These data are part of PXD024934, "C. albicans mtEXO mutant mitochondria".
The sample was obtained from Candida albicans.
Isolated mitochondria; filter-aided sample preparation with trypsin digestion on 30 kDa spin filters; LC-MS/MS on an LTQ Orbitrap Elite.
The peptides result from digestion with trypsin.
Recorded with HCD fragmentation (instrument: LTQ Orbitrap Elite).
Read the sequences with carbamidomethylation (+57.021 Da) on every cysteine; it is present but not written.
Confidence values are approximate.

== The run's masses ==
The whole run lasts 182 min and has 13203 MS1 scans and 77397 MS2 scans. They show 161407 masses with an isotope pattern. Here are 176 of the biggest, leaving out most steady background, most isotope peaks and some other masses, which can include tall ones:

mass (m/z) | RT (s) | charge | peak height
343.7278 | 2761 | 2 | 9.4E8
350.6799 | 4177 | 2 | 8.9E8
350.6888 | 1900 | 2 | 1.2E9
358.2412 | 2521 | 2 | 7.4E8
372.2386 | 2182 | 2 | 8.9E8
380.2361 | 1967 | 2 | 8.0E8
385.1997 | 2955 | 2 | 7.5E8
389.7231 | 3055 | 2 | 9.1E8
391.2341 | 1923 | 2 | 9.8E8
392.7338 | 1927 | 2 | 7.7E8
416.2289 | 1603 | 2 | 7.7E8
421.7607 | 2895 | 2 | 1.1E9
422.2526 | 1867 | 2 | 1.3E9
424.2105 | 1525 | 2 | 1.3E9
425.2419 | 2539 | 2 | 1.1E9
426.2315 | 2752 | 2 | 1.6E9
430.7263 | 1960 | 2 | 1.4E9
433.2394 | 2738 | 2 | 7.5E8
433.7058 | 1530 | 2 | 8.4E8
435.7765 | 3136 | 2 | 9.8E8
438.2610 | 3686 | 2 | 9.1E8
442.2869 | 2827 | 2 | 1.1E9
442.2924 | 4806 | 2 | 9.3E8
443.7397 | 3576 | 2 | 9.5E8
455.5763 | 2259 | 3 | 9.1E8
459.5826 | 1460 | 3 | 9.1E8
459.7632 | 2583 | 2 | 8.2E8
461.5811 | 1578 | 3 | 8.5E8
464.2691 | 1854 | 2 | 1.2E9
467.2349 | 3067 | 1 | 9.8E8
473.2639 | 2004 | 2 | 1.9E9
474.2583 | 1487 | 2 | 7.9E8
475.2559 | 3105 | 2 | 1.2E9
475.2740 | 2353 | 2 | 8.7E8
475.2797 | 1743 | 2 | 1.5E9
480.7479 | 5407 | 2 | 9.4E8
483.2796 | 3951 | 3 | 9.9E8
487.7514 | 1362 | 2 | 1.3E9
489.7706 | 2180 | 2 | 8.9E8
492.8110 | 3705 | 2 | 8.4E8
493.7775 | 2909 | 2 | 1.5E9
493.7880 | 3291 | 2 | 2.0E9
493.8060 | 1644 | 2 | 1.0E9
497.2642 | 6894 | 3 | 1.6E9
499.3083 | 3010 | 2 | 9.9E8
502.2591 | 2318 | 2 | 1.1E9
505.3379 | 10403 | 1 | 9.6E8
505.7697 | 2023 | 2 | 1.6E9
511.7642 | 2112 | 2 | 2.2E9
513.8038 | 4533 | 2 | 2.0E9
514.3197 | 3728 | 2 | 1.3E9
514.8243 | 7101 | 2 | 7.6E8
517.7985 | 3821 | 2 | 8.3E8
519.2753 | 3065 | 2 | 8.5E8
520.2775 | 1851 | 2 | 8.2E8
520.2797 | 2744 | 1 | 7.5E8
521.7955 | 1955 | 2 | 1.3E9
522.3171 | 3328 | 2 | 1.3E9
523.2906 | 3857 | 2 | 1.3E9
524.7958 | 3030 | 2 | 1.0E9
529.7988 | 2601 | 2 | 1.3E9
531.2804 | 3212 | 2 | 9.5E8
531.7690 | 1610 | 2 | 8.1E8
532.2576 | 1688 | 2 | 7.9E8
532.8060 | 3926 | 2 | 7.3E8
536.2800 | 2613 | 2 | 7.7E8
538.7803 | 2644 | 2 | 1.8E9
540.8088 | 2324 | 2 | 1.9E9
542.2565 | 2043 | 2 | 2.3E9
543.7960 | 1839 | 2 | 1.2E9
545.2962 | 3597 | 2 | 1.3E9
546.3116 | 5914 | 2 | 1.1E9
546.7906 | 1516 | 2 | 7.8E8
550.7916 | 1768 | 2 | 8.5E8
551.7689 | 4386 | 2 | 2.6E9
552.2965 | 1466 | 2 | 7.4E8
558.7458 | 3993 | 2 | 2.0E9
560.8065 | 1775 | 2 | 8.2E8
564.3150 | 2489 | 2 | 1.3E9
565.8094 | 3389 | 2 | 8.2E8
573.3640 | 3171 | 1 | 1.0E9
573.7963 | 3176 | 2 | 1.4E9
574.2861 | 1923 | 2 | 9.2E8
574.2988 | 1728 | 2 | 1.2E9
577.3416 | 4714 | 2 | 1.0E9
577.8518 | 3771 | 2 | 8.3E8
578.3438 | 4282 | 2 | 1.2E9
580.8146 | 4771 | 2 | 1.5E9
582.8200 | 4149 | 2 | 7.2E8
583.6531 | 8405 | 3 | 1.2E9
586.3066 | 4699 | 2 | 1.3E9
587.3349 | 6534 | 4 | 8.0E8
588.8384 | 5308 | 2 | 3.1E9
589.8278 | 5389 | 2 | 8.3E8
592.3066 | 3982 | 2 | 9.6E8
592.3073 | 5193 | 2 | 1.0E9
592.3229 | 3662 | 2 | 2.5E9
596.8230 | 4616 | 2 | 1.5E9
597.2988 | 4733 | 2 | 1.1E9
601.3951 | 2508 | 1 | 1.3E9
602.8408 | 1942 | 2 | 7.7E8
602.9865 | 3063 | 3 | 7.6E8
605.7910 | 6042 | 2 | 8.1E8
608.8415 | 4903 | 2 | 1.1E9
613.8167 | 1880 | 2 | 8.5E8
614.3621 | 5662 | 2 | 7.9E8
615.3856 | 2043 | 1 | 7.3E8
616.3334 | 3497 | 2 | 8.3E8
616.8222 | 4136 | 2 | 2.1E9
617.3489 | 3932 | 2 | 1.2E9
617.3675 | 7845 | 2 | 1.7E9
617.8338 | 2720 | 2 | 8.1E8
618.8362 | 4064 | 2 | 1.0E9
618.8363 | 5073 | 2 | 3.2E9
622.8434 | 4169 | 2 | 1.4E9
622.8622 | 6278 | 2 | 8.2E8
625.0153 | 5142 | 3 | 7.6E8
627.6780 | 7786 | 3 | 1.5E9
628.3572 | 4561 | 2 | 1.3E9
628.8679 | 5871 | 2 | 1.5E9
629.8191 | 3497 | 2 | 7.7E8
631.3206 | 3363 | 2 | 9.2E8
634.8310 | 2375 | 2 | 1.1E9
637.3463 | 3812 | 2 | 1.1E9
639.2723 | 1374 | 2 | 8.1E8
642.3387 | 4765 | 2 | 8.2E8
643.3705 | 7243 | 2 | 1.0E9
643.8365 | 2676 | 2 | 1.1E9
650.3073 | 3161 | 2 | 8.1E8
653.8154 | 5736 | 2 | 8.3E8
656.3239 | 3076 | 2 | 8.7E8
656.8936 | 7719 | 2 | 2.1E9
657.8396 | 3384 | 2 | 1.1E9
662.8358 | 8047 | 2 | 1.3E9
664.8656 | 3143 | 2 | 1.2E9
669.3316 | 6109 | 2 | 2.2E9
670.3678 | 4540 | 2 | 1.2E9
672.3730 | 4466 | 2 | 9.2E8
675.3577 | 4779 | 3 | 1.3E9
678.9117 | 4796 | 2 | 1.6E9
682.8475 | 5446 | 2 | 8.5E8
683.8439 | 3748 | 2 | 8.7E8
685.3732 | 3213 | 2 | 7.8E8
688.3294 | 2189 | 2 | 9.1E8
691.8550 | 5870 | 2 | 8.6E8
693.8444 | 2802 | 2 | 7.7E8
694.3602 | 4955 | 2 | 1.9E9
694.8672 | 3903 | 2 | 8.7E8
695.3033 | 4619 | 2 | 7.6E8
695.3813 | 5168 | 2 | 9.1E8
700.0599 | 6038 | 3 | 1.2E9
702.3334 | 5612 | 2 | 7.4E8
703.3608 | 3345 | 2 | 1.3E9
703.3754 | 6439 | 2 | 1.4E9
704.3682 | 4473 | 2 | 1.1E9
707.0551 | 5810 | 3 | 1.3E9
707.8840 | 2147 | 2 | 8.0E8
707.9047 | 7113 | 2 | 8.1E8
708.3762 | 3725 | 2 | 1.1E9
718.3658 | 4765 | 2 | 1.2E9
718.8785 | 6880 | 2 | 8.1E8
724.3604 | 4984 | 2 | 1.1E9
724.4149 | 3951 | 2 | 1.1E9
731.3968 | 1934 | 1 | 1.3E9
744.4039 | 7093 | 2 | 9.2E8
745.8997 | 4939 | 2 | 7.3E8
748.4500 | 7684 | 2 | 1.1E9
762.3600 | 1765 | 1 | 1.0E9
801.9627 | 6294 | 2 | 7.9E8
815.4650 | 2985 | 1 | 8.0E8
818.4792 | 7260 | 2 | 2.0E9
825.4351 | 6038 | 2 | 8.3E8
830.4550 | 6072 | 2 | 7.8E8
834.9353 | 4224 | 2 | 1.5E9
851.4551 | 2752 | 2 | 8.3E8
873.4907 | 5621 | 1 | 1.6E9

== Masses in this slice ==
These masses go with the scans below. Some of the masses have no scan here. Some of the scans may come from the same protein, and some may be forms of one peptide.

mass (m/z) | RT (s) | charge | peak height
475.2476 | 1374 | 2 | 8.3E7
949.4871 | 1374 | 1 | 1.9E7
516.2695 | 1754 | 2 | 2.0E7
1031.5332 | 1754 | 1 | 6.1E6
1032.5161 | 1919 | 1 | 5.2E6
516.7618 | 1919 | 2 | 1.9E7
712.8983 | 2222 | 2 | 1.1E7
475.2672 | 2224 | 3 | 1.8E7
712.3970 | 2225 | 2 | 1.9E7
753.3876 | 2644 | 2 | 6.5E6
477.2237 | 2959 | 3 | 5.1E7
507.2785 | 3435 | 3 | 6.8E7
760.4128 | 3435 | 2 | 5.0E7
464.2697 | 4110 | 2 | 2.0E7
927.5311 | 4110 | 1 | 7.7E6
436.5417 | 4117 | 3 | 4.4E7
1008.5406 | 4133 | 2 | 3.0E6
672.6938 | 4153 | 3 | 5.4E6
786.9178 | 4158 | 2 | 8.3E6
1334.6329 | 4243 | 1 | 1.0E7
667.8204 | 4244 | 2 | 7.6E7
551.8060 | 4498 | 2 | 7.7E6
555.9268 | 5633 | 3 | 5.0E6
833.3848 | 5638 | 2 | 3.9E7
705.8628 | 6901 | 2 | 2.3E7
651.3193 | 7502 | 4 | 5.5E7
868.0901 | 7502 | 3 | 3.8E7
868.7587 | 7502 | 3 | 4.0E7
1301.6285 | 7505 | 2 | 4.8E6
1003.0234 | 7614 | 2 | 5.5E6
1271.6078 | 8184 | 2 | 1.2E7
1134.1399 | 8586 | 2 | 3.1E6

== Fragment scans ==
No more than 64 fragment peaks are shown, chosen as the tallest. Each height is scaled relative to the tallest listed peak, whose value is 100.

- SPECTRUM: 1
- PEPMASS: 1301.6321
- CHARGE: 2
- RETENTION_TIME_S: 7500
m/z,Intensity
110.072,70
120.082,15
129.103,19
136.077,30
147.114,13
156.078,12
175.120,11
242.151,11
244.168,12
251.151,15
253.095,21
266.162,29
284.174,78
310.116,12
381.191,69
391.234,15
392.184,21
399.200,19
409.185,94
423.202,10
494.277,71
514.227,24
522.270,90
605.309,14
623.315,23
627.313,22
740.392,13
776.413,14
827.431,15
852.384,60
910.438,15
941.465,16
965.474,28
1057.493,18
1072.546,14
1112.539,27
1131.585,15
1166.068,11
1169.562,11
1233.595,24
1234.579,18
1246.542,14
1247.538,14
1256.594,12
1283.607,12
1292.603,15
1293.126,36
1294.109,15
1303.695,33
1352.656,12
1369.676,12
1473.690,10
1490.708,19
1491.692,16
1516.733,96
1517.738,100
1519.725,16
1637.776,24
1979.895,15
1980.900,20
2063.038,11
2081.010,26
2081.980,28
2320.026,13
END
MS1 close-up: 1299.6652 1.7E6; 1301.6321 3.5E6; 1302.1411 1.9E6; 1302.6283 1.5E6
Suggested sequence: VGDHITGGDIFGSIYENSLLDDHK
Probability: 99%
Explained peaks: 147.114 y1, 284.174 y2, 399.200 y3, 514.227 y4, 627.313 y5, 740.392 y6, 827.431 y7, 941.465 y8, 1233.595 y10, 1490.708 y13, 1637.776 y14, 2081.010 y19, 1166.068 y21^2, 409.185 b4, 522.270 b5, 623.315 b6, 852.384 b9, 965.474 b10, 1112.539 b11, 1169.562 b12, 1256.594 b13, 1369.676 b14, 266.162 y2-H2O, 381.191 y3-H2O, 1473.690 y13-NH3, 605.309 b6-H2O, 129.103 a2, 494.277 a5, 1292.603 prec-H2O^2, 1293.126 prec-NH3^2, 251.151 int. HI, 253.095 int. DH, 310.116 int. GDH, 423.202 int. GDHI, 110.072 immonium H, 120.082 immonium F, 136.077 immonium Y

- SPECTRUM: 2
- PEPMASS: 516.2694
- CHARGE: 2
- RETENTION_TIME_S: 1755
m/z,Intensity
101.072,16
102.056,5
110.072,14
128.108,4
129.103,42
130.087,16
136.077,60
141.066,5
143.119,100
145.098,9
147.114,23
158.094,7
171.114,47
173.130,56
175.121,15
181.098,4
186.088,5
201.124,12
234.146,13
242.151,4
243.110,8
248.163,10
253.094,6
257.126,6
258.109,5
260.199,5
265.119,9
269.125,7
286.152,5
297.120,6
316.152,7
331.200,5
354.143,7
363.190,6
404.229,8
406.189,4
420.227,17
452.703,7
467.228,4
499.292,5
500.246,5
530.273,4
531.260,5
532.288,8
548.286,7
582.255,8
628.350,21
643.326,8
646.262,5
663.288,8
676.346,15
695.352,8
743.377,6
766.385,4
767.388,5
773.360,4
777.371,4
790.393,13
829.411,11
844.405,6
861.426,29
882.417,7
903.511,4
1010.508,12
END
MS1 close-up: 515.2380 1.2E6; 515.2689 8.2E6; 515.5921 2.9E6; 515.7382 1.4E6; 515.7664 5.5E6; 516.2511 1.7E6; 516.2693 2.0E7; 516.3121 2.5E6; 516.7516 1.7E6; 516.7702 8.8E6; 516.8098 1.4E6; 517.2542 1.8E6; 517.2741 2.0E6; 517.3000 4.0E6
Suggested sequence: AVANGAQWSK
Probability: 99%
Explained peaks: 147.114 y1, 234.146 y2, 420.227 y3, 548.286 y4, 676.346 y6, 790.393 y7, 861.426 y8, 171.114 b2, 242.151 b3, 129.103 y1-H2O, 130.087 y1-NH3, 530.273 y4-H2O, 531.260 y4-NH3, 773.360 y7-NH3, 844.405 y8-NH3, 467.228 b6-NH3, 143.119 a2, 243.110 int. ANG, 257.126 int. GAQ, 101.072 immonium Q

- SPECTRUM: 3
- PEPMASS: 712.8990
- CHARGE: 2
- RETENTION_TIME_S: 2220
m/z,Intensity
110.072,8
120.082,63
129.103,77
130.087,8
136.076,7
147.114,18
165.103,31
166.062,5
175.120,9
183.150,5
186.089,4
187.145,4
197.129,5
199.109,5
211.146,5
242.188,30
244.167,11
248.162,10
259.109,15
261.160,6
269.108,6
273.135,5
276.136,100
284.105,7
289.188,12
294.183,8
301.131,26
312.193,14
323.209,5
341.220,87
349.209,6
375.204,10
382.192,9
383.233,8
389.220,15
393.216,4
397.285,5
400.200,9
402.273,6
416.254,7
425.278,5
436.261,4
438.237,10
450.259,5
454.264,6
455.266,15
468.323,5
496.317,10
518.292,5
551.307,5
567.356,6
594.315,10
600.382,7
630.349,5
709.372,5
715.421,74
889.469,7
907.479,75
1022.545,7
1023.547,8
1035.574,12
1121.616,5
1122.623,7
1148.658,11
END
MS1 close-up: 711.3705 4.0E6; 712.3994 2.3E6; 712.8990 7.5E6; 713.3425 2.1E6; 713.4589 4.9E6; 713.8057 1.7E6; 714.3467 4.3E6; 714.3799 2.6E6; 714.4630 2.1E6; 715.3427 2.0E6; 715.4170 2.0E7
Suggested sequence: FQLKPTSATTTTK via the M+1 peak
Probability: 99%
Explained peaks: 147.114 y1, 248.162 y2, 349.209 y3, 450.259 y4, 551.307 y5, 709.372 y7, 907.479 y9, 1035.574 y10, 518.292 y10^2, 1148.658 y11, 276.136 b2, 389.220 b3, 715.421 b6, 129.103 y1-H2O, 130.087 y1-NH3, 889.469 y9-H2O, 630.349 y12-NH3^2, 259.109 b2-NH3, 393.216 b7-NH3^2, 199.109 int. PT, 242.188 int. LK, 120.082 immonium F

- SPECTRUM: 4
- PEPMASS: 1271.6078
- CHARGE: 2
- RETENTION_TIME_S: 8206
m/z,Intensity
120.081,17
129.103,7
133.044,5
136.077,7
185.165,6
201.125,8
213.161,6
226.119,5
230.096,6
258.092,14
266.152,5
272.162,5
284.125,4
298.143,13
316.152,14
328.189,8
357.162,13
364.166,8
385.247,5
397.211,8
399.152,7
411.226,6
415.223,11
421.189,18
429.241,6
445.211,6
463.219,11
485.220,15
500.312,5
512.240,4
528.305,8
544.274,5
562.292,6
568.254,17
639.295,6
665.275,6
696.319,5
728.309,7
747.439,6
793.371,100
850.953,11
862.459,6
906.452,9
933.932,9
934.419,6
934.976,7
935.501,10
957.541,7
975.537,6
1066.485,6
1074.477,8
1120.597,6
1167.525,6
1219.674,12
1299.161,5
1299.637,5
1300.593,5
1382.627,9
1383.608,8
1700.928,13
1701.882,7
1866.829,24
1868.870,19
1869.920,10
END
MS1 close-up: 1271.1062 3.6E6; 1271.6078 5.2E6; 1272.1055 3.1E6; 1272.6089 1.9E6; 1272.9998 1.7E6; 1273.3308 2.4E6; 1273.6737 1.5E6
Suggested sequence: VLDSLFPCVQGGTTCIPGAFGCGK via the M+1 peak
Probability: 99%
Explained peaks: 364.166 y3, 421.189 y4, 568.254 y5, 639.295 y6, 696.319 y7, 793.371 y8, 906.452 y9, 1066.485 y10, 1167.525 y11, 1382.627 y14, 1866.829 y18, 933.932 y18^2, 213.161 b2, 328.189 b3, 415.223 b4, 528.305 b5, 129.103 y1-H2O, 397.211 b4-H2O, 185.165 a2, 500.312 a5, 201.125 int. SL, 226.119 int. PGA, 230.096 int. PC-CO, 258.092 int. PC, 298.143 int. LDS-H2O, 316.152 int. LDS, 357.162 int. PCV, 463.219 int. DSLF, 485.220 int. PCVQ, 120.081 immonium F, 133.044 immonium C(cam)

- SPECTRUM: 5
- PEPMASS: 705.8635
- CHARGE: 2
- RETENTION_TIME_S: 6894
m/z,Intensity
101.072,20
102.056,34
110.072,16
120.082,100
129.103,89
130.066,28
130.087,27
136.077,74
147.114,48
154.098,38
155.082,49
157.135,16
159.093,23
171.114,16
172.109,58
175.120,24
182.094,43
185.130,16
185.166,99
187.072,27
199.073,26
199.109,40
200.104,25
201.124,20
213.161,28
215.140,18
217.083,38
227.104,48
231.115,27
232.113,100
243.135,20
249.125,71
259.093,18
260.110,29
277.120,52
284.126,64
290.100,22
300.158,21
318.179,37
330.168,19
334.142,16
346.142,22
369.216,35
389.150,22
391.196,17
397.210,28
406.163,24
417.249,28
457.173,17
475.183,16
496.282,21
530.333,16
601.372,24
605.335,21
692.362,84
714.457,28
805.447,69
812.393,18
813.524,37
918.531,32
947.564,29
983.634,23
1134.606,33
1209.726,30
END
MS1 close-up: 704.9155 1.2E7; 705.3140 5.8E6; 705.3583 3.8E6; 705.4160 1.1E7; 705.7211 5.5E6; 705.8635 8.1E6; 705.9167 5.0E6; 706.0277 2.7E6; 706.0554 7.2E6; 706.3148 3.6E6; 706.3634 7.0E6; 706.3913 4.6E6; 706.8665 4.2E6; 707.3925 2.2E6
Suggested sequence: EFSELLSTISER
Probability: 99%
Explained peaks: 175.120 y1, 391.196 y3, 605.335 y5, 692.362 y6, 805.447 y7, 918.531 y8, 1134.606 y10, 277.120 b2, 346.142 b3-H2O, 475.183 b4-H2O, 102.056 a1, 249.125 a2, 330.168 int. SEL, 120.082 immonium F
Looks chimeric with: QAPEGIVIALVGNK [z=2] - 147.114 y1, 200.104 b2, 318.179 y3, 417.249 y4, 530.333 y5, 601.372 y6, 714.457 y7, 813.524 y8, 983.634 y10, 1209.726 y12

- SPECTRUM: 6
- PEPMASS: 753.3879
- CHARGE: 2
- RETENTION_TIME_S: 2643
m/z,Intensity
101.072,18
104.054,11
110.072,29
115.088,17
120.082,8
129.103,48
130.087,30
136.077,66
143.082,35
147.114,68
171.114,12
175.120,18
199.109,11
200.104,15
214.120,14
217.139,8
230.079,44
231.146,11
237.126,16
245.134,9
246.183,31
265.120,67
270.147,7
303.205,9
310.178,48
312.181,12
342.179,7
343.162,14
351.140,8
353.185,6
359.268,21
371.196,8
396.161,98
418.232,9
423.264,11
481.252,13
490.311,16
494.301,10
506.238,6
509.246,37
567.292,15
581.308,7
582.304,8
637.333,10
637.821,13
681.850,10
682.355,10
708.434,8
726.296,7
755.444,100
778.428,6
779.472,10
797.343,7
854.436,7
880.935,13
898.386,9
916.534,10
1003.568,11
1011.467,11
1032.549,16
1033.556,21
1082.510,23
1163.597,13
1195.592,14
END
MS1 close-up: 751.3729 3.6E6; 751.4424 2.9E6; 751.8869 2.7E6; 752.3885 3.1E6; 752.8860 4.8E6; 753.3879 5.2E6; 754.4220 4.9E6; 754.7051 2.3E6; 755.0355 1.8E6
Suggested sequence: AAAQCSHATLALYK via the M+1 peak
Probability: 99%
Explained peaks: 147.114 y1, 310.178 y2, 423.264 y3, 494.301 y4, 708.434 y6, 779.472 y7, 916.534 y8, 1003.568 y9, 1163.597 y10, 582.304 y10^2, 681.850 y12^2, 143.082 b2, 214.120 b3, 342.179 b4, 726.296 b7, 797.343 b8, 898.386 b9, 1011.467 b10, 506.238 b10^2, 1082.510 b11, 1195.592 b12, 129.103 y1-H2O, 130.087 y1-NH3, 637.333 y11-H2O^2, 637.821 y11-NH3^2, 115.088 a2, 101.072 immonium Q, 110.072 immonium H, 136.077 immonium Y, 682.355 y12^2+i

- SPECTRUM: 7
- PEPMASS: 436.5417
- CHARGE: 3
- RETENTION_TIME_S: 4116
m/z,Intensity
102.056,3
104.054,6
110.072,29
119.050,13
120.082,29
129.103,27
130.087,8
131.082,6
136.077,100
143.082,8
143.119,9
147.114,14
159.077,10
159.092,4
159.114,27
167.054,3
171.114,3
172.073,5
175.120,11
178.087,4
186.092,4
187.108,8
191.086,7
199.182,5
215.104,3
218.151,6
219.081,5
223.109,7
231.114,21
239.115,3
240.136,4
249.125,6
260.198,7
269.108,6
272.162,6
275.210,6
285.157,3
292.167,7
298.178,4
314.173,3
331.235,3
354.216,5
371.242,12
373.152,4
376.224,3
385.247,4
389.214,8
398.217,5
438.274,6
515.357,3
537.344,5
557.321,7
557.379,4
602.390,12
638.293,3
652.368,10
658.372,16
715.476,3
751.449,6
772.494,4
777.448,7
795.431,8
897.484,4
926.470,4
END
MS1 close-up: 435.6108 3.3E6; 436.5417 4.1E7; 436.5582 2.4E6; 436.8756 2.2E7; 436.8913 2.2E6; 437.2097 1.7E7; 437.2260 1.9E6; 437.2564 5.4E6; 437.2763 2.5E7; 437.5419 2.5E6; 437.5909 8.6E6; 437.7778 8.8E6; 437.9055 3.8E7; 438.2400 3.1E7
Suggested sequence: YSMMHTWPVR
Probability: 99%
Explained peaks: 175.120 y1, 371.242 y3, 557.321 y4, 658.372 y5, 795.431 y6, 398.217 y6^2, 926.470 y7, 354.216 y3-NH3, 389.214 y6-H2O^2, 223.109 a2, 104.054 immonium M, 110.072 immonium H, 136.077 immonium Y, 159.092 immonium W

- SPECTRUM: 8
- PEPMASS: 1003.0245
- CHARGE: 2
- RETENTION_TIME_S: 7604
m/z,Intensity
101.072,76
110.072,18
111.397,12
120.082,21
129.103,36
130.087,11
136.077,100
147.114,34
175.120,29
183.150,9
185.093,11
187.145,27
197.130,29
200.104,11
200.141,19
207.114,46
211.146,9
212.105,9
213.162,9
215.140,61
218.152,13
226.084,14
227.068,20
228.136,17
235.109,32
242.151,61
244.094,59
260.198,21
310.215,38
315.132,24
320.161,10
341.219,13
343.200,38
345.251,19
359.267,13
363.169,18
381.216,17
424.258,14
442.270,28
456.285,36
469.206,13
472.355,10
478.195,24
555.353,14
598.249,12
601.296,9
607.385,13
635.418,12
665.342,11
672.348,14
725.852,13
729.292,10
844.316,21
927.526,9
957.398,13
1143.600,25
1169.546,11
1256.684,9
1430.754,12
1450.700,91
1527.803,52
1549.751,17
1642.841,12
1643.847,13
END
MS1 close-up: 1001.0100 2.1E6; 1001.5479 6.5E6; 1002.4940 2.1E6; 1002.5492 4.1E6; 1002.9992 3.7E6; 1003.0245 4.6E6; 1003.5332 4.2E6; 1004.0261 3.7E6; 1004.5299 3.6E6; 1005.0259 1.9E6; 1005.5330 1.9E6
Suggested sequence: ITLQVPNQEEMDLLYAK
Probability: 90%
Explained peaks: 147.114 y1, 218.152 y2, 381.216 y3, 607.385 y5, 1450.700 y12, 725.852 y12^2, 215.140 b2, 456.285 b4, 555.353 b5, 129.103 y1-H2O, 130.087 y1-NH3, 200.141 y2-H2O, 197.130 b2-H2O, 310.215 b3-H2O, 187.145 a2, 341.219 int. LQV, 343.200 int. TLQ, 442.270 int. TLQV, 469.206 int. PNQE, 598.249 int. PNQEE, 729.292 int. PNQEEM, 101.072 immonium Q, 136.077 immonium Y

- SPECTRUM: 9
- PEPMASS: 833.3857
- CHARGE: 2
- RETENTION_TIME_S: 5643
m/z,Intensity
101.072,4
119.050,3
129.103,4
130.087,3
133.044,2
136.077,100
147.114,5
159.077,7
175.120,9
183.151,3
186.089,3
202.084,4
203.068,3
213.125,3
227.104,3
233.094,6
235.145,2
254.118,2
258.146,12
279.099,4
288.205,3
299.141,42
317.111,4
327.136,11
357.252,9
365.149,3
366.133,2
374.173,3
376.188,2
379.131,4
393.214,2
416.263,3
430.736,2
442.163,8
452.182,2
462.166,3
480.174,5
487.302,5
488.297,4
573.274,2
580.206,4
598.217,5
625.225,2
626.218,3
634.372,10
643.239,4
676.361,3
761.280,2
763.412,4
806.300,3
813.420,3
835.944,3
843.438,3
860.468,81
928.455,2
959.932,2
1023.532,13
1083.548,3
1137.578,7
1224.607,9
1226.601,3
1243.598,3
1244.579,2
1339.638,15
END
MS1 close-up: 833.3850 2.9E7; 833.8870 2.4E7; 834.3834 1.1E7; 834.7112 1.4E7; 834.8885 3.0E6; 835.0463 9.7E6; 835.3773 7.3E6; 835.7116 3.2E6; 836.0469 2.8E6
Suggested sequence: YYDSNYPEFAQLR
Probability: 99%
Explained peaks: 175.120 y1, 288.205 y2, 416.263 y3, 487.302 y4, 634.372 y5, 763.412 y6, 860.468 y7, 430.736 y7^2, 1023.532 y8, 1137.578 y9, 1224.607 y10, 1339.638 y11, 327.136 b2, 442.163 b3, 643.239 b5, 806.300 b6, 843.438 y7-NH3, 625.225 b5-H2O, 626.218 b5-NH3, 299.141 a2, 202.084 int. SN, 203.068 int. DS, 227.104 int. PE, 279.099 int. YD, 317.111 int. DSN, 365.149 int. SNY, 366.133 int. YDS, 374.173 int. PEF, 480.174 int. YDSN, 573.274 int. PEFAQ, 101.072 immonium Q, 136.077 immonium Y

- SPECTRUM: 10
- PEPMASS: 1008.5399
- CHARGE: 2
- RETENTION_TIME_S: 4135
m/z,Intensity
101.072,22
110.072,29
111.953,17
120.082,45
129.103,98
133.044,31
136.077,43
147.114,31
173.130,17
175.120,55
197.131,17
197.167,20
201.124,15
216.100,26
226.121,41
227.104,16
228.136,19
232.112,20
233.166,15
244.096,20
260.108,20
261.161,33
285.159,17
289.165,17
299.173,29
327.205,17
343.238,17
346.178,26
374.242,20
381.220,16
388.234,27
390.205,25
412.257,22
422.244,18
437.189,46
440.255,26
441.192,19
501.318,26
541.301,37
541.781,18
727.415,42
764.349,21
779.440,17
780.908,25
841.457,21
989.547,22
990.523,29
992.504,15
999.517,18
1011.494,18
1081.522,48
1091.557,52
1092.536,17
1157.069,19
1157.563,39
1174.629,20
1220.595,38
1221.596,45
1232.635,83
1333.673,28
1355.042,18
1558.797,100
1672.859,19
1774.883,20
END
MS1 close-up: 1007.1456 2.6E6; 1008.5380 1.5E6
Suggested sequence: KITNPQLESYNPELVNR via the M+1 peak
Probability: 98%
Explained peaks: 175.120 y1, 289.165 y2, 388.234 y3, 501.318 y4, 727.415 y6, 841.457 y7, 1091.557 y9, 1220.595 y10, 1333.673 y11, 1558.797 y13, 1672.859 y14, 343.238 b3, 1174.629 b10, 440.255 b4-NH3, 999.517 prec-NH3^2, 327.205 int. LVN, 101.072 immonium Q, 136.077 immonium Y, 1221.596 y10+i

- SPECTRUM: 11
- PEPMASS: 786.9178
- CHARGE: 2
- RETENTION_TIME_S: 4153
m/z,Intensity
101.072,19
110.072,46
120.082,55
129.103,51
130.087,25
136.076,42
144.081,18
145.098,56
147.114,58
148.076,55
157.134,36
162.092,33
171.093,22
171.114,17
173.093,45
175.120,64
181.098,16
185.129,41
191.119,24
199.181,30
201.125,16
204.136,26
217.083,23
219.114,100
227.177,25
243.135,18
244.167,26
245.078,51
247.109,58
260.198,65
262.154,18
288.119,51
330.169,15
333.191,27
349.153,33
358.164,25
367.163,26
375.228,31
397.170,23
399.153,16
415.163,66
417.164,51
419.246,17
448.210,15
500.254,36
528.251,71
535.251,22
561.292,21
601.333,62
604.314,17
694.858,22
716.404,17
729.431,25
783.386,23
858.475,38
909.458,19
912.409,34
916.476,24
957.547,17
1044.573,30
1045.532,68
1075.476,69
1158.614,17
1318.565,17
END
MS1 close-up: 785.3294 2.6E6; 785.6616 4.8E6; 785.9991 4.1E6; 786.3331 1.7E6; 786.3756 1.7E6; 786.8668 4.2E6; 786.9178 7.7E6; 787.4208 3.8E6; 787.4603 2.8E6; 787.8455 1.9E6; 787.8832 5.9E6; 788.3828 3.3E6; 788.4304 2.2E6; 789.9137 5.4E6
Suggested sequence: unassigned

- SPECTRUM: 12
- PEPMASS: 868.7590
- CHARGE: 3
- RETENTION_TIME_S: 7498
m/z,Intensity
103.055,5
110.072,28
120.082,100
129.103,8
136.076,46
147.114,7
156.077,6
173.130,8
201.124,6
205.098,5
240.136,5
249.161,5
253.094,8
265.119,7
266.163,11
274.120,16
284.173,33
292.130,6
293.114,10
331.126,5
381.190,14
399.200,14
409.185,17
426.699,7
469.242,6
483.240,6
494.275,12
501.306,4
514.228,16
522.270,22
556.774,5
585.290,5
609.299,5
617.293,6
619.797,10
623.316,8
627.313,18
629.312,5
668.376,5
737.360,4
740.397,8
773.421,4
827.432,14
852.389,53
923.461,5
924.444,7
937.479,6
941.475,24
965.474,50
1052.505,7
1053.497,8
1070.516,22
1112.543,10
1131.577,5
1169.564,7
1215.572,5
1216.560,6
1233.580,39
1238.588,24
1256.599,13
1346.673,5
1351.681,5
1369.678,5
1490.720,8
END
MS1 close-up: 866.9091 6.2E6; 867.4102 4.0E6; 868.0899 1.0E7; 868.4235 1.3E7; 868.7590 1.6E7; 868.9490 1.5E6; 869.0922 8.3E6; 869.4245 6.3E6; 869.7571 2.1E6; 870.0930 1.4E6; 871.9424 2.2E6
Suggested sequence: VGDHITGGDIFGSIYENSLLDDHK via the M+2 peak
Probability: 99%
Explained peaks: 147.114 y1, 284.173 y2, 399.200 y3, 514.228 y4, 627.313 y5, 740.397 y6, 827.432 y7, 941.475 y8, 1070.516 y9, 1233.580 y10, 617.293 y10^2, 1346.673 y11, 1490.720 y13, 409.185 b4, 205.098 b4^2, 522.270 b5, 623.316 b6, 737.360 b8, 852.389 b9, 426.699 b9^2, 965.474 b10, 483.240 b10^2, 1112.543 b11, 556.774 b11^2, 1169.564 b12, 585.290 b12^2, 1256.599 b13, 1369.678 b14, 266.163 y2-H2O, 381.190 y3-H2O, 609.299 y5-H2O, 923.461 y8-H2O, 924.444 y8-NH3, 1052.505 y9-H2O, 1053.497 y9-NH3, 1215.572 y10-H2O, 1216.560 y10-NH3, 1238.588 b13-H2O, 619.797 b13-H2O^2, 1351.681 b14-H2O, 129.103 a2, 494.275 a5, 937.479 a10, 173.130 int. SI-CO, 201.124 int. SI, 253.094 int. DH, 265.119 int. YE-CO, 274.120 int. FGS-H2O, 292.130 int. FGS, 293.114 int. YE, 331.126 int. ENS, 110.072 immonium H, 120.082 immonium F, 136.076 immonium Y

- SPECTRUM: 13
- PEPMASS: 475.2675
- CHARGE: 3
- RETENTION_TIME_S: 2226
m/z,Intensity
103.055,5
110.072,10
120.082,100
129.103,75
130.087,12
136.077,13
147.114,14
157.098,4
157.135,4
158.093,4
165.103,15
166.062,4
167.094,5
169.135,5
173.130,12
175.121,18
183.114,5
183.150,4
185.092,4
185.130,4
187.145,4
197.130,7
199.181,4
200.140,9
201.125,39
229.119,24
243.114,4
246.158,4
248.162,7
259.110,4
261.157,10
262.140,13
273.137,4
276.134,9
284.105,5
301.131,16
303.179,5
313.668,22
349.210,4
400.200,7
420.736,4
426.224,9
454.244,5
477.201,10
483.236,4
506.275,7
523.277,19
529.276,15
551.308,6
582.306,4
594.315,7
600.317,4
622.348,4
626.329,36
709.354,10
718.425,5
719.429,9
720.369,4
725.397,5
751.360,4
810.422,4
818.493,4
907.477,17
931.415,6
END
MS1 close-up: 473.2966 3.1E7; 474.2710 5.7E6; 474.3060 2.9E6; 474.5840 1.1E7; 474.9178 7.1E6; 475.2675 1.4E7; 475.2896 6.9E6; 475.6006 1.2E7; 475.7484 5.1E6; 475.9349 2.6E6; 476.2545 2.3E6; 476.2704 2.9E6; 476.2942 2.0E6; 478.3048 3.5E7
Suggested sequence: FQLKPTSATTTTK
Probability: 99%
Explained peaks: 147.114 y1, 248.162 y2, 349.210 y3, 551.308 y5, 622.348 y6, 810.422 y8, 907.477 y9, 454.244 y9^2, 276.134 b2, 129.103 y1-H2O, 130.087 y1-NH3, 259.110 b2-NH3, 120.082 immonium F

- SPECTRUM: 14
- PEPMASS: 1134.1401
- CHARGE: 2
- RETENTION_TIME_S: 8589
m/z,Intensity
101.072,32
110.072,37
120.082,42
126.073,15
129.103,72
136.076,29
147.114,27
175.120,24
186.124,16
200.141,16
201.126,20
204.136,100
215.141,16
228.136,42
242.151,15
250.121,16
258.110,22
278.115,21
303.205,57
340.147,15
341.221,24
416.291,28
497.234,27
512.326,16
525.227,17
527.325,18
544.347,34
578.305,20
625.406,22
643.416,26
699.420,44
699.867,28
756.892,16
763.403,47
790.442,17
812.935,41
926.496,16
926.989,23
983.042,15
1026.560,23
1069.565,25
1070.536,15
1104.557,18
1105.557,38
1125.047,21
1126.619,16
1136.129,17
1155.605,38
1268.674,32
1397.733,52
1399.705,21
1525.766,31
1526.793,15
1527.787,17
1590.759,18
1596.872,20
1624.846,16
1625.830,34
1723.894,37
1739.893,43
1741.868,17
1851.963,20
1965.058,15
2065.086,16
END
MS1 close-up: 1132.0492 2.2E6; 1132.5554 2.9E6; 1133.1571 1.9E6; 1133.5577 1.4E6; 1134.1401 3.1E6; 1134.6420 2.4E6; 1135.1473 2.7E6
Suggested sequence: IREILSNAEELEQVVQLVGK
Probability: 99%
Explained peaks: 147.114 y1, 204.136 y2, 303.205 y3, 416.291 y4, 544.347 y5, 643.416 y6, 512.326 b4, 625.406 b5, 1026.560 b9, 1155.605 b10, 578.305 b10^2, 1268.674 b11, 1397.733 b12, 1525.766 b13, 763.403 b13^2, 1624.846 b14, 812.935 b14^2, 1851.963 b16, 926.496 b16^2, 1965.058 b17, 983.042 b17^2, 129.103 y1-H2O, 186.124 y2-H2O, 527.325 y5-NH3, 1625.830 y15-NH3, 1596.872 a14, 200.141 int. QV-CO, 201.126 int. LS, 228.136 int. QV, 242.151 int. QL, 258.110 int. EQ, 341.221 int. VQL, 101.072 immonium Q

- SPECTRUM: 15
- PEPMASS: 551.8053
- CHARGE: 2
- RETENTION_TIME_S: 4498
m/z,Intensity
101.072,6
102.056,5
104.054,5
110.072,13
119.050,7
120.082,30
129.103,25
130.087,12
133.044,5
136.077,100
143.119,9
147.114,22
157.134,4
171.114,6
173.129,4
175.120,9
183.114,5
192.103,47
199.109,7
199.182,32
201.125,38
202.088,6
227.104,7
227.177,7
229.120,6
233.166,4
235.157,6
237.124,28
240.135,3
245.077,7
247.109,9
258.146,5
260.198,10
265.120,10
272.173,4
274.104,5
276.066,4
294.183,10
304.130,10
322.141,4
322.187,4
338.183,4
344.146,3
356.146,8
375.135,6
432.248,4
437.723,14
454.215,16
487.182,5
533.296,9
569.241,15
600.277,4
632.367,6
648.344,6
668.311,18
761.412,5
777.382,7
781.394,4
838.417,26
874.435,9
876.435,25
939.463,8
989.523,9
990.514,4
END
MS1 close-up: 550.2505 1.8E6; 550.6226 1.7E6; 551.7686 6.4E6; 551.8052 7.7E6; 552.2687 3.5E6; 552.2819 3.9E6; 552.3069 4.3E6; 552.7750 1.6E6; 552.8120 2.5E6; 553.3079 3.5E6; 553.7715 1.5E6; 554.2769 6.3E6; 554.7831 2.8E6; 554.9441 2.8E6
Suggested sequence: ILDEVTGDLK
Probability: 99%
Explained peaks: 147.114 y1, 260.198 y2, 432.248 y4, 533.296 y5, 632.367 y6, 761.412 y7, 876.435 y8, 989.523 y9, 227.177 b2, 129.103 y1-H2O, 130.087 y1-NH3, 258.146 y5-H2O^2, 199.182 a2, 102.056 immonium E
Looks chimeric with: YTGIVDCFK [z=2] - 265.120 b2, 294.183 y2, 322.141 b3, 454.215 y3, 569.241 y4, 668.311 y5, 781.394 y6, 838.417 y7, 939.463 y8

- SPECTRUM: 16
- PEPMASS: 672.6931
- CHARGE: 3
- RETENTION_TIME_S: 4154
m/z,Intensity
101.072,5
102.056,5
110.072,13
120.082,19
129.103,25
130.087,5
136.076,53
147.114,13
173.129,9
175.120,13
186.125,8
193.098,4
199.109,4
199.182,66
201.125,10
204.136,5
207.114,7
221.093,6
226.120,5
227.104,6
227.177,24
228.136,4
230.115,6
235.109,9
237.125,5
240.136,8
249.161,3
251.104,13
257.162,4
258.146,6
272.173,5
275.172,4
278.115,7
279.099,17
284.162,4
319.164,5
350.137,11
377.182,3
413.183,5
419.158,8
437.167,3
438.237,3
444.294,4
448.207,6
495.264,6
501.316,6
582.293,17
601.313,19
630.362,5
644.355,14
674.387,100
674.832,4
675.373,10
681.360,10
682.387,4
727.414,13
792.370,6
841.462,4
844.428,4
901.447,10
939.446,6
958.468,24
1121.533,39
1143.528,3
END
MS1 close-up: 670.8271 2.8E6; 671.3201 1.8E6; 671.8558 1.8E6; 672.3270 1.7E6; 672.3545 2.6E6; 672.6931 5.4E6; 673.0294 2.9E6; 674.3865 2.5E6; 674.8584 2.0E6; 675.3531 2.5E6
Suggested sequence: KITNPQLESYNPELVNR via the M+1 peak
Probability: 70%
Explained peaks: 175.120 y1, 501.316 y4, 630.362 y5, 727.414 y6, 841.462 y7, 682.387 b6, 101.072 immonium Q, 102.056 immonium E, 136.076 immonium Y

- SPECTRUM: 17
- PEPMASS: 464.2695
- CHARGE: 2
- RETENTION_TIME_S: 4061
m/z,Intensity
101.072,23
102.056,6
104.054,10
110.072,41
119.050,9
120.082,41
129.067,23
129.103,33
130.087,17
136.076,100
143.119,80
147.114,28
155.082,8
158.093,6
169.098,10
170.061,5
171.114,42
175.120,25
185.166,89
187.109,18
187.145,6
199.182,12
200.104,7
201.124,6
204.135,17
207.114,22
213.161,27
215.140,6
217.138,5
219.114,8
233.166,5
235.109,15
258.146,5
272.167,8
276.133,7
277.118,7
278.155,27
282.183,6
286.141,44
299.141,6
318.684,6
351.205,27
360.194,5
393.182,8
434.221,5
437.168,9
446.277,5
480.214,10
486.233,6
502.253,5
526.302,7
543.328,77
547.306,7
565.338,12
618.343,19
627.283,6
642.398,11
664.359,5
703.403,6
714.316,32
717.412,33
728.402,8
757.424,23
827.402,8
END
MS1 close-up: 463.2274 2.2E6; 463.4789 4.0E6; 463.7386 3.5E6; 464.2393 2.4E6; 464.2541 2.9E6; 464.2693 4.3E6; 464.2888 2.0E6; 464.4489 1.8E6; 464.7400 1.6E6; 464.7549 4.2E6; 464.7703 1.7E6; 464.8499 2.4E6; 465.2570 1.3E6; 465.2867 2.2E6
Suggested sequence: GIDVPALSR
Probability: 99%
Explained peaks: 175.120 y1, 446.277 y4, 543.328 y5, 272.167 y5^2, 642.398 y6, 757.424 y7, 171.114 b2, 286.141 b3, 158.093 y1-NH3, 526.302 y5-NH3, 143.119 a2, 258.146 a3, 282.183 int. PAL
Looks chimeric with: VLSFSDMK [z=2] - 147.114 y1, 213.161 b2, 278.155 y2, 393.182 y3, 480.214 y4, 627.283 y5, 714.316 y6, 827.402 y7

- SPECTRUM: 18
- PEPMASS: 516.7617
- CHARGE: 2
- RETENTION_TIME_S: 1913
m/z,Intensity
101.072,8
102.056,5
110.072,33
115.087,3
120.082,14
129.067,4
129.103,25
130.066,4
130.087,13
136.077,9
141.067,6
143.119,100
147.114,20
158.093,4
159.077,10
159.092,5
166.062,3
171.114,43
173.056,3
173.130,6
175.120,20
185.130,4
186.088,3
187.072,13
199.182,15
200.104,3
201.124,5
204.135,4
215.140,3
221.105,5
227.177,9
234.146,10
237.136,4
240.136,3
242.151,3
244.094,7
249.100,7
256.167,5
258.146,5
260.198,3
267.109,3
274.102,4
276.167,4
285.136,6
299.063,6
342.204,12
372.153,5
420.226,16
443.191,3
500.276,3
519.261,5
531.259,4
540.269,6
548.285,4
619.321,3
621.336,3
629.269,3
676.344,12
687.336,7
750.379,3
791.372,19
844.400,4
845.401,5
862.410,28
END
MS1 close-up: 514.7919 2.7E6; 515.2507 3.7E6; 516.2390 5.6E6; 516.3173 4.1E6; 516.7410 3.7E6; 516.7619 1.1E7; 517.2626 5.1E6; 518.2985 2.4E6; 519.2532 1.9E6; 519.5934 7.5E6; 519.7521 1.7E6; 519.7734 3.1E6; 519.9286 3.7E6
Relative to scan 2, this peptide measures about 0.98 Da heavier. Recurring here: that scan's b2, b3, y1, y2, y3, y4 and y6. Shifted by that mass: scan 2's y7 to 791.372, y8 to 862.410.
Suggested sequence: AVAN(deam)GAQWSK
Probability: 99%
Explained peaks: 147.114 y1, 234.146 y2, 420.226 y3, 548.285 y4, 619.321 y5, 676.344 y6, 791.372 y7, 862.410 y8, 171.114 b2, 242.151 b3, 129.103 y1-H2O, 130.087 y1-NH3, 531.259 y4-NH3, 844.400 y8-H2O, 143.119 a2, 129.067 int. GA, 159.077 int. AN(deam)-CO, 173.056 int. N(deam)G, 187.072 int. AN(deam), 200.104 int. AQ, 244.094 int. AN(deam)G, 372.153 int. N(deam)GAQ, 101.072 immonium Q, 159.092 immonium W

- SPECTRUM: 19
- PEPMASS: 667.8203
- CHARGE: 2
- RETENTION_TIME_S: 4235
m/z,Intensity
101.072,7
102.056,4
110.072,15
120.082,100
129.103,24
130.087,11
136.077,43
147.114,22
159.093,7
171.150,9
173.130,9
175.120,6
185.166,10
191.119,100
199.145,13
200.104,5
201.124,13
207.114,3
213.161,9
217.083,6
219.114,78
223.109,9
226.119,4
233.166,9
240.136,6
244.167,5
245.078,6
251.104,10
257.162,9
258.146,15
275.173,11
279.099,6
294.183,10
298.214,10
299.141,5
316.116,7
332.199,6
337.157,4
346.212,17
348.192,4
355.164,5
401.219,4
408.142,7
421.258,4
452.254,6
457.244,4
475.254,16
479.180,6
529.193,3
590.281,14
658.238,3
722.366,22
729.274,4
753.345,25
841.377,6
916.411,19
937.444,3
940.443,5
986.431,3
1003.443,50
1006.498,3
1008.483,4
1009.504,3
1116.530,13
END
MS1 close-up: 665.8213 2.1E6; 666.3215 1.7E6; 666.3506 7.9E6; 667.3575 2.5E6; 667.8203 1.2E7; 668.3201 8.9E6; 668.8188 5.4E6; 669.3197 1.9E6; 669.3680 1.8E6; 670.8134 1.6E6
Suggested sequence: AFISYYDEAQK
Probability: 99%
Explained peaks: 147.114 y1, 275.173 y2, 346.212 y3, 475.254 y4, 590.281 y5, 753.345 y6, 916.411 y7, 1003.443 y8, 1116.530 y9, 219.114 b2, 332.199 b3, 129.103 y1-H2O, 130.087 y1-NH3, 257.162 y2-H2O, 258.146 y2-NH3, 457.244 y4-H2O, 401.219 b4-H2O, 191.119 a2, 173.130 int. IS-CO, 200.104 int. AQ, 201.124 int. IS, 217.083 int. DE-CO, 223.109 int. SY-CO, 245.078 int. DE, 251.104 int. SY, 279.099 int. YD, 316.116 int. DEA, 348.192 int. FIS, 408.142 int. YDE, 479.180 int. YDEA, 529.193 int. SYYD, 101.072 immonium Q, 102.056 immonium E, 120.082 immonium F, 136.077 immonium Y

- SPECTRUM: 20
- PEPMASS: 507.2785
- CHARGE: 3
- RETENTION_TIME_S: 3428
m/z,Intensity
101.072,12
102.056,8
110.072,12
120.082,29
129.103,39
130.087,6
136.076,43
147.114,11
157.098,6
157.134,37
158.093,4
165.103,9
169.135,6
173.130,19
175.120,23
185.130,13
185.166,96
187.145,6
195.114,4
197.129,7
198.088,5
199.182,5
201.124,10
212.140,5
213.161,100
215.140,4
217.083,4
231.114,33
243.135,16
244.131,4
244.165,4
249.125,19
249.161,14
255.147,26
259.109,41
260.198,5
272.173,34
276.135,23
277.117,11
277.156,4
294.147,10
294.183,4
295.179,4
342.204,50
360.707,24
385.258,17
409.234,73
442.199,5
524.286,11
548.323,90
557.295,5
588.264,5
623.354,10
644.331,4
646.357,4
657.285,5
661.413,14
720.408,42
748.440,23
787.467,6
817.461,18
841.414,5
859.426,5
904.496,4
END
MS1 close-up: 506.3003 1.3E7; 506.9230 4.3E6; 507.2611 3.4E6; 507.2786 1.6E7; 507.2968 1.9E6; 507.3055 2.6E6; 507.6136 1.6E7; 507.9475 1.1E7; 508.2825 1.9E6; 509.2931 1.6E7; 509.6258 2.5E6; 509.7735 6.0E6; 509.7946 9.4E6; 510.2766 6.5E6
Suggested sequence: AIKDESQSIYIPR
Probability: 99%
Explained peaks: 175.120 y1, 272.173 y2, 385.258 y3, 548.323 y4, 661.413 y5, 748.440 y6, 185.130 b2, 557.295 b5, 644.331 b6, 859.426 b8, 158.093 y1-NH3, 255.147 y2-NH3, 841.414 b8-H2O, 157.134 a2, 101.072 immonium Q, 102.056 immonium E, 136.076 immonium Y

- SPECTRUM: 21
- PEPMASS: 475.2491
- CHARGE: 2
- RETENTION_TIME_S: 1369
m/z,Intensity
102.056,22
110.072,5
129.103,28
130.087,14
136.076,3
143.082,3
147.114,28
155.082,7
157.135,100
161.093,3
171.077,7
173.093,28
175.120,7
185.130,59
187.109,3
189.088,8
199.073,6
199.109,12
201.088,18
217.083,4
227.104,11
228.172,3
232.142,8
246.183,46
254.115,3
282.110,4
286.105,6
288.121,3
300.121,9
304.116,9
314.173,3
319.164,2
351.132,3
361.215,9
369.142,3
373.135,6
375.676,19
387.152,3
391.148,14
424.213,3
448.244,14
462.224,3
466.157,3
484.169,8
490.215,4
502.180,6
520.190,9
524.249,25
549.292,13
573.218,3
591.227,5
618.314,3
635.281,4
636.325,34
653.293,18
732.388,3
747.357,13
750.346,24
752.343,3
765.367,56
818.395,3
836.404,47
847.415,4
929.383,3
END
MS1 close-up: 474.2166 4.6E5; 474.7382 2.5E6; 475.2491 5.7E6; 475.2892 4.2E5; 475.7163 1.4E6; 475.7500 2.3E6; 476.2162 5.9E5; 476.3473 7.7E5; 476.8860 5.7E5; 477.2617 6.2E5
Suggested sequence: LAESTSDVK
Probability: 99%
Explained peaks: 147.114 y1, 246.183 y2, 361.215 y3, 448.244 y4, 549.292 y5, 636.325 y6, 765.367 y7, 836.404 y8, 185.130 b2, 314.173 b3, 129.103 y1-H2O, 130.087 y1-NH3, 228.172 y2-H2O, 618.314 y6-H2O, 747.357 y7-H2O, 818.395 y8-H2O, 157.135 a2, 161.093 int. ST-CO, 171.077 int. ST-H2O, 173.093 int. AE-CO, 189.088 int. ST, 199.073 int. ES-H2O, 201.088 int. AE, 217.083 int. ES, 286.105 int. TSD-H2O, 288.121 int. AES, 304.116 int. TSD, 391.148 int. STSD, 102.056 immonium E

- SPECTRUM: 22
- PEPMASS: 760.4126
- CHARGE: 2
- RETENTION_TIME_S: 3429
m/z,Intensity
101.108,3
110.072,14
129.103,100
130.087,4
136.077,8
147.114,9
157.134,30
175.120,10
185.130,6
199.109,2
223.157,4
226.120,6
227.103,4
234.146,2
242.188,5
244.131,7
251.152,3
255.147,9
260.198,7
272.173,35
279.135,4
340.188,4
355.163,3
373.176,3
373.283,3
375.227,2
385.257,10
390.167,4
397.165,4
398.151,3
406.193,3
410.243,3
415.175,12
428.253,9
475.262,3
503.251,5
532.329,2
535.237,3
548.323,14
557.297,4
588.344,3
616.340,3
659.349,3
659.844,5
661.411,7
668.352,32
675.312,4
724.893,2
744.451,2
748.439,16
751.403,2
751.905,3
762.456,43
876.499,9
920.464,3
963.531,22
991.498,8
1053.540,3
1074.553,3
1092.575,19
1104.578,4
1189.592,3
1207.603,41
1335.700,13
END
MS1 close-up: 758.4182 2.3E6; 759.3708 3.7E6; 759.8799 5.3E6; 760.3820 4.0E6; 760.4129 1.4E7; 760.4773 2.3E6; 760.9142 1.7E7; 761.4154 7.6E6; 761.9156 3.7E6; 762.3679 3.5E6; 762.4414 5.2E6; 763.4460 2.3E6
The same neutral mass as scan 20, at another charge and at about the same time. Shared peaks include that scan's b2, b5, y1, y2, y3, y4, y5 and y6.
Suggested sequence: AIKDESQSIYIPR
Probability: 99%
Explained peaks: 175.120 y1, 272.173 y2, 385.257 y3, 548.323 y4, 661.411 y5, 748.439 y6, 876.499 y7, 963.531 y8, 1092.575 y9, 1207.603 y10, 1335.700 y11, 668.352 y11^2, 724.893 y12^2, 185.130 b2, 428.253 b4, 557.297 b5, 255.147 y2-NH3, 1189.592 y10-H2O, 659.349 y11-H2O^2, 659.844 y11-NH3^2, 410.243 b4-H2O, 157.134 a2, 751.403 prec-H2O^2, 751.905 prec-NH3^2, 242.188 int. IK, 244.131 int. KD, 355.163 int. KDE-H2O, 373.176 int. KDE, 101.108 immonium K, 136.077 immonium Y

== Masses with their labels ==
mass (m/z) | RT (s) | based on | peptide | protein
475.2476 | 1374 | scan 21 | LAESTSDVK | TFP1
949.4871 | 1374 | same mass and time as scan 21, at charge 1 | LAESTSDVK | TFP1
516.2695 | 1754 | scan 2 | AVANGAQWSK | TFP1
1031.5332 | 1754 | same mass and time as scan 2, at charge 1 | AVANGAQWSK | TFP1
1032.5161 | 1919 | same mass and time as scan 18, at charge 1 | AVAN(deam)GAQWSK | TFP1
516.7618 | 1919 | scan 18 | AVAN(deam)GAQWSK | TFP1
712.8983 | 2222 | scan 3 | FQLKPTSATTTTK via the M+1 peak | peptidyl-tRNA hydrolase (Q5A9C1)
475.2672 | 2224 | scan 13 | FQLKPTSATTTTK | peptidyl-tRNA hydrolase (Q5A9C1)
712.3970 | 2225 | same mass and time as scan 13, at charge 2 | FQLKPTSATTTTK | peptidyl-tRNA hydrolase (Q5A9C1)
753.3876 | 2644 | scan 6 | AAAQCSHATLALYK via the M+1 peak | peptidyl-tRNA hydrolase (Q5A9C1)
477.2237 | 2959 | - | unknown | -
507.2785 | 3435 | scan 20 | AIKDESQSIYIPR | TFP1
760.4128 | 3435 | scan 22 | AIKDESQSIYIPR | TFP1
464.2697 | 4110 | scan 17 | GIDVPALSR | TFP1
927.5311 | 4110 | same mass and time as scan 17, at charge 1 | GIDVPALSR | TFP1
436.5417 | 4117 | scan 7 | YSMMHTWPVR | TFP1
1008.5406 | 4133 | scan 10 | KITNPQLESYNPELVNR via the M+1 peak | peptidyl-tRNA hydrolase (Q5A9C1)
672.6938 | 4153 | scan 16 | KITNPQLESYNPELVNR via the M+1 peak (uncertain) | peptidyl-tRNA hydrolase (Q5A9C1), if the peptide is right
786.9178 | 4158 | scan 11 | unknown | -
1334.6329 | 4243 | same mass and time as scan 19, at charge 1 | AFISYYDEAQK | TFP1
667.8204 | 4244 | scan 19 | AFISYYDEAQK | TFP1
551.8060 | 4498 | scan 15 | ILDEVTGDLK | peptidyl-tRNA hydrolase (Q5A9C1)
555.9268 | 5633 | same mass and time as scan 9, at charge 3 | YYDSNYPEFAQLR | TFP1
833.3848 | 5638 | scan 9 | YYDSNYPEFAQLR | TFP1
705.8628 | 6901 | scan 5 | EFSELLSTISER | TFP1
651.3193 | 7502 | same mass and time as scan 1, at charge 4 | VGDHITGGDIFGSIYENSLLDDHK | TFP1
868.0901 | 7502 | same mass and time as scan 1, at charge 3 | VGDHITGGDIFGSIYENSLLDDHK | TFP1
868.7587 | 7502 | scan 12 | VGDHITGGDIFGSIYENSLLDDHK via the M+2 peak | TFP1
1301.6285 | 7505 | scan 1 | VGDHITGGDIFGSIYENSLLDDHK | TFP1
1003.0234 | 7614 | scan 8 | ITLQVPNQEEMDLLYAK | peptidyl-tRNA hydrolase (Q5A9C1)
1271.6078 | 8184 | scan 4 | VLDSLFPCVQGGTTCIPGAFGCGK via the M+1 peak | TFP1
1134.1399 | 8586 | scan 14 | IREILSNAEELEQVVQLVGK | TFP1

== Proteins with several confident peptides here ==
- Scans 1, 2, 4, 5, 7, 9, 12, 14, 17, 18, 19, 20, 21 and 22: 11 peptides of V-type proton ATPase catalytic subunit A (TFP1, Q5AJB1). These scans cover residues 115-136, 149-172, 210-219, 240-263, 471-483, 486-505, 550-579 and 600-611 of its 617 residues.
- Scans 3, 6, 8, 10, 13 and 15: 5 peptides of peptidyl-tRNA hydrolase (CAALFM_CR01570WA, Q5A9C1). These scans cover residues 35-47, 95-125, 135-151 and 187-196 of its 198 residues. Scan 16 may belong here too.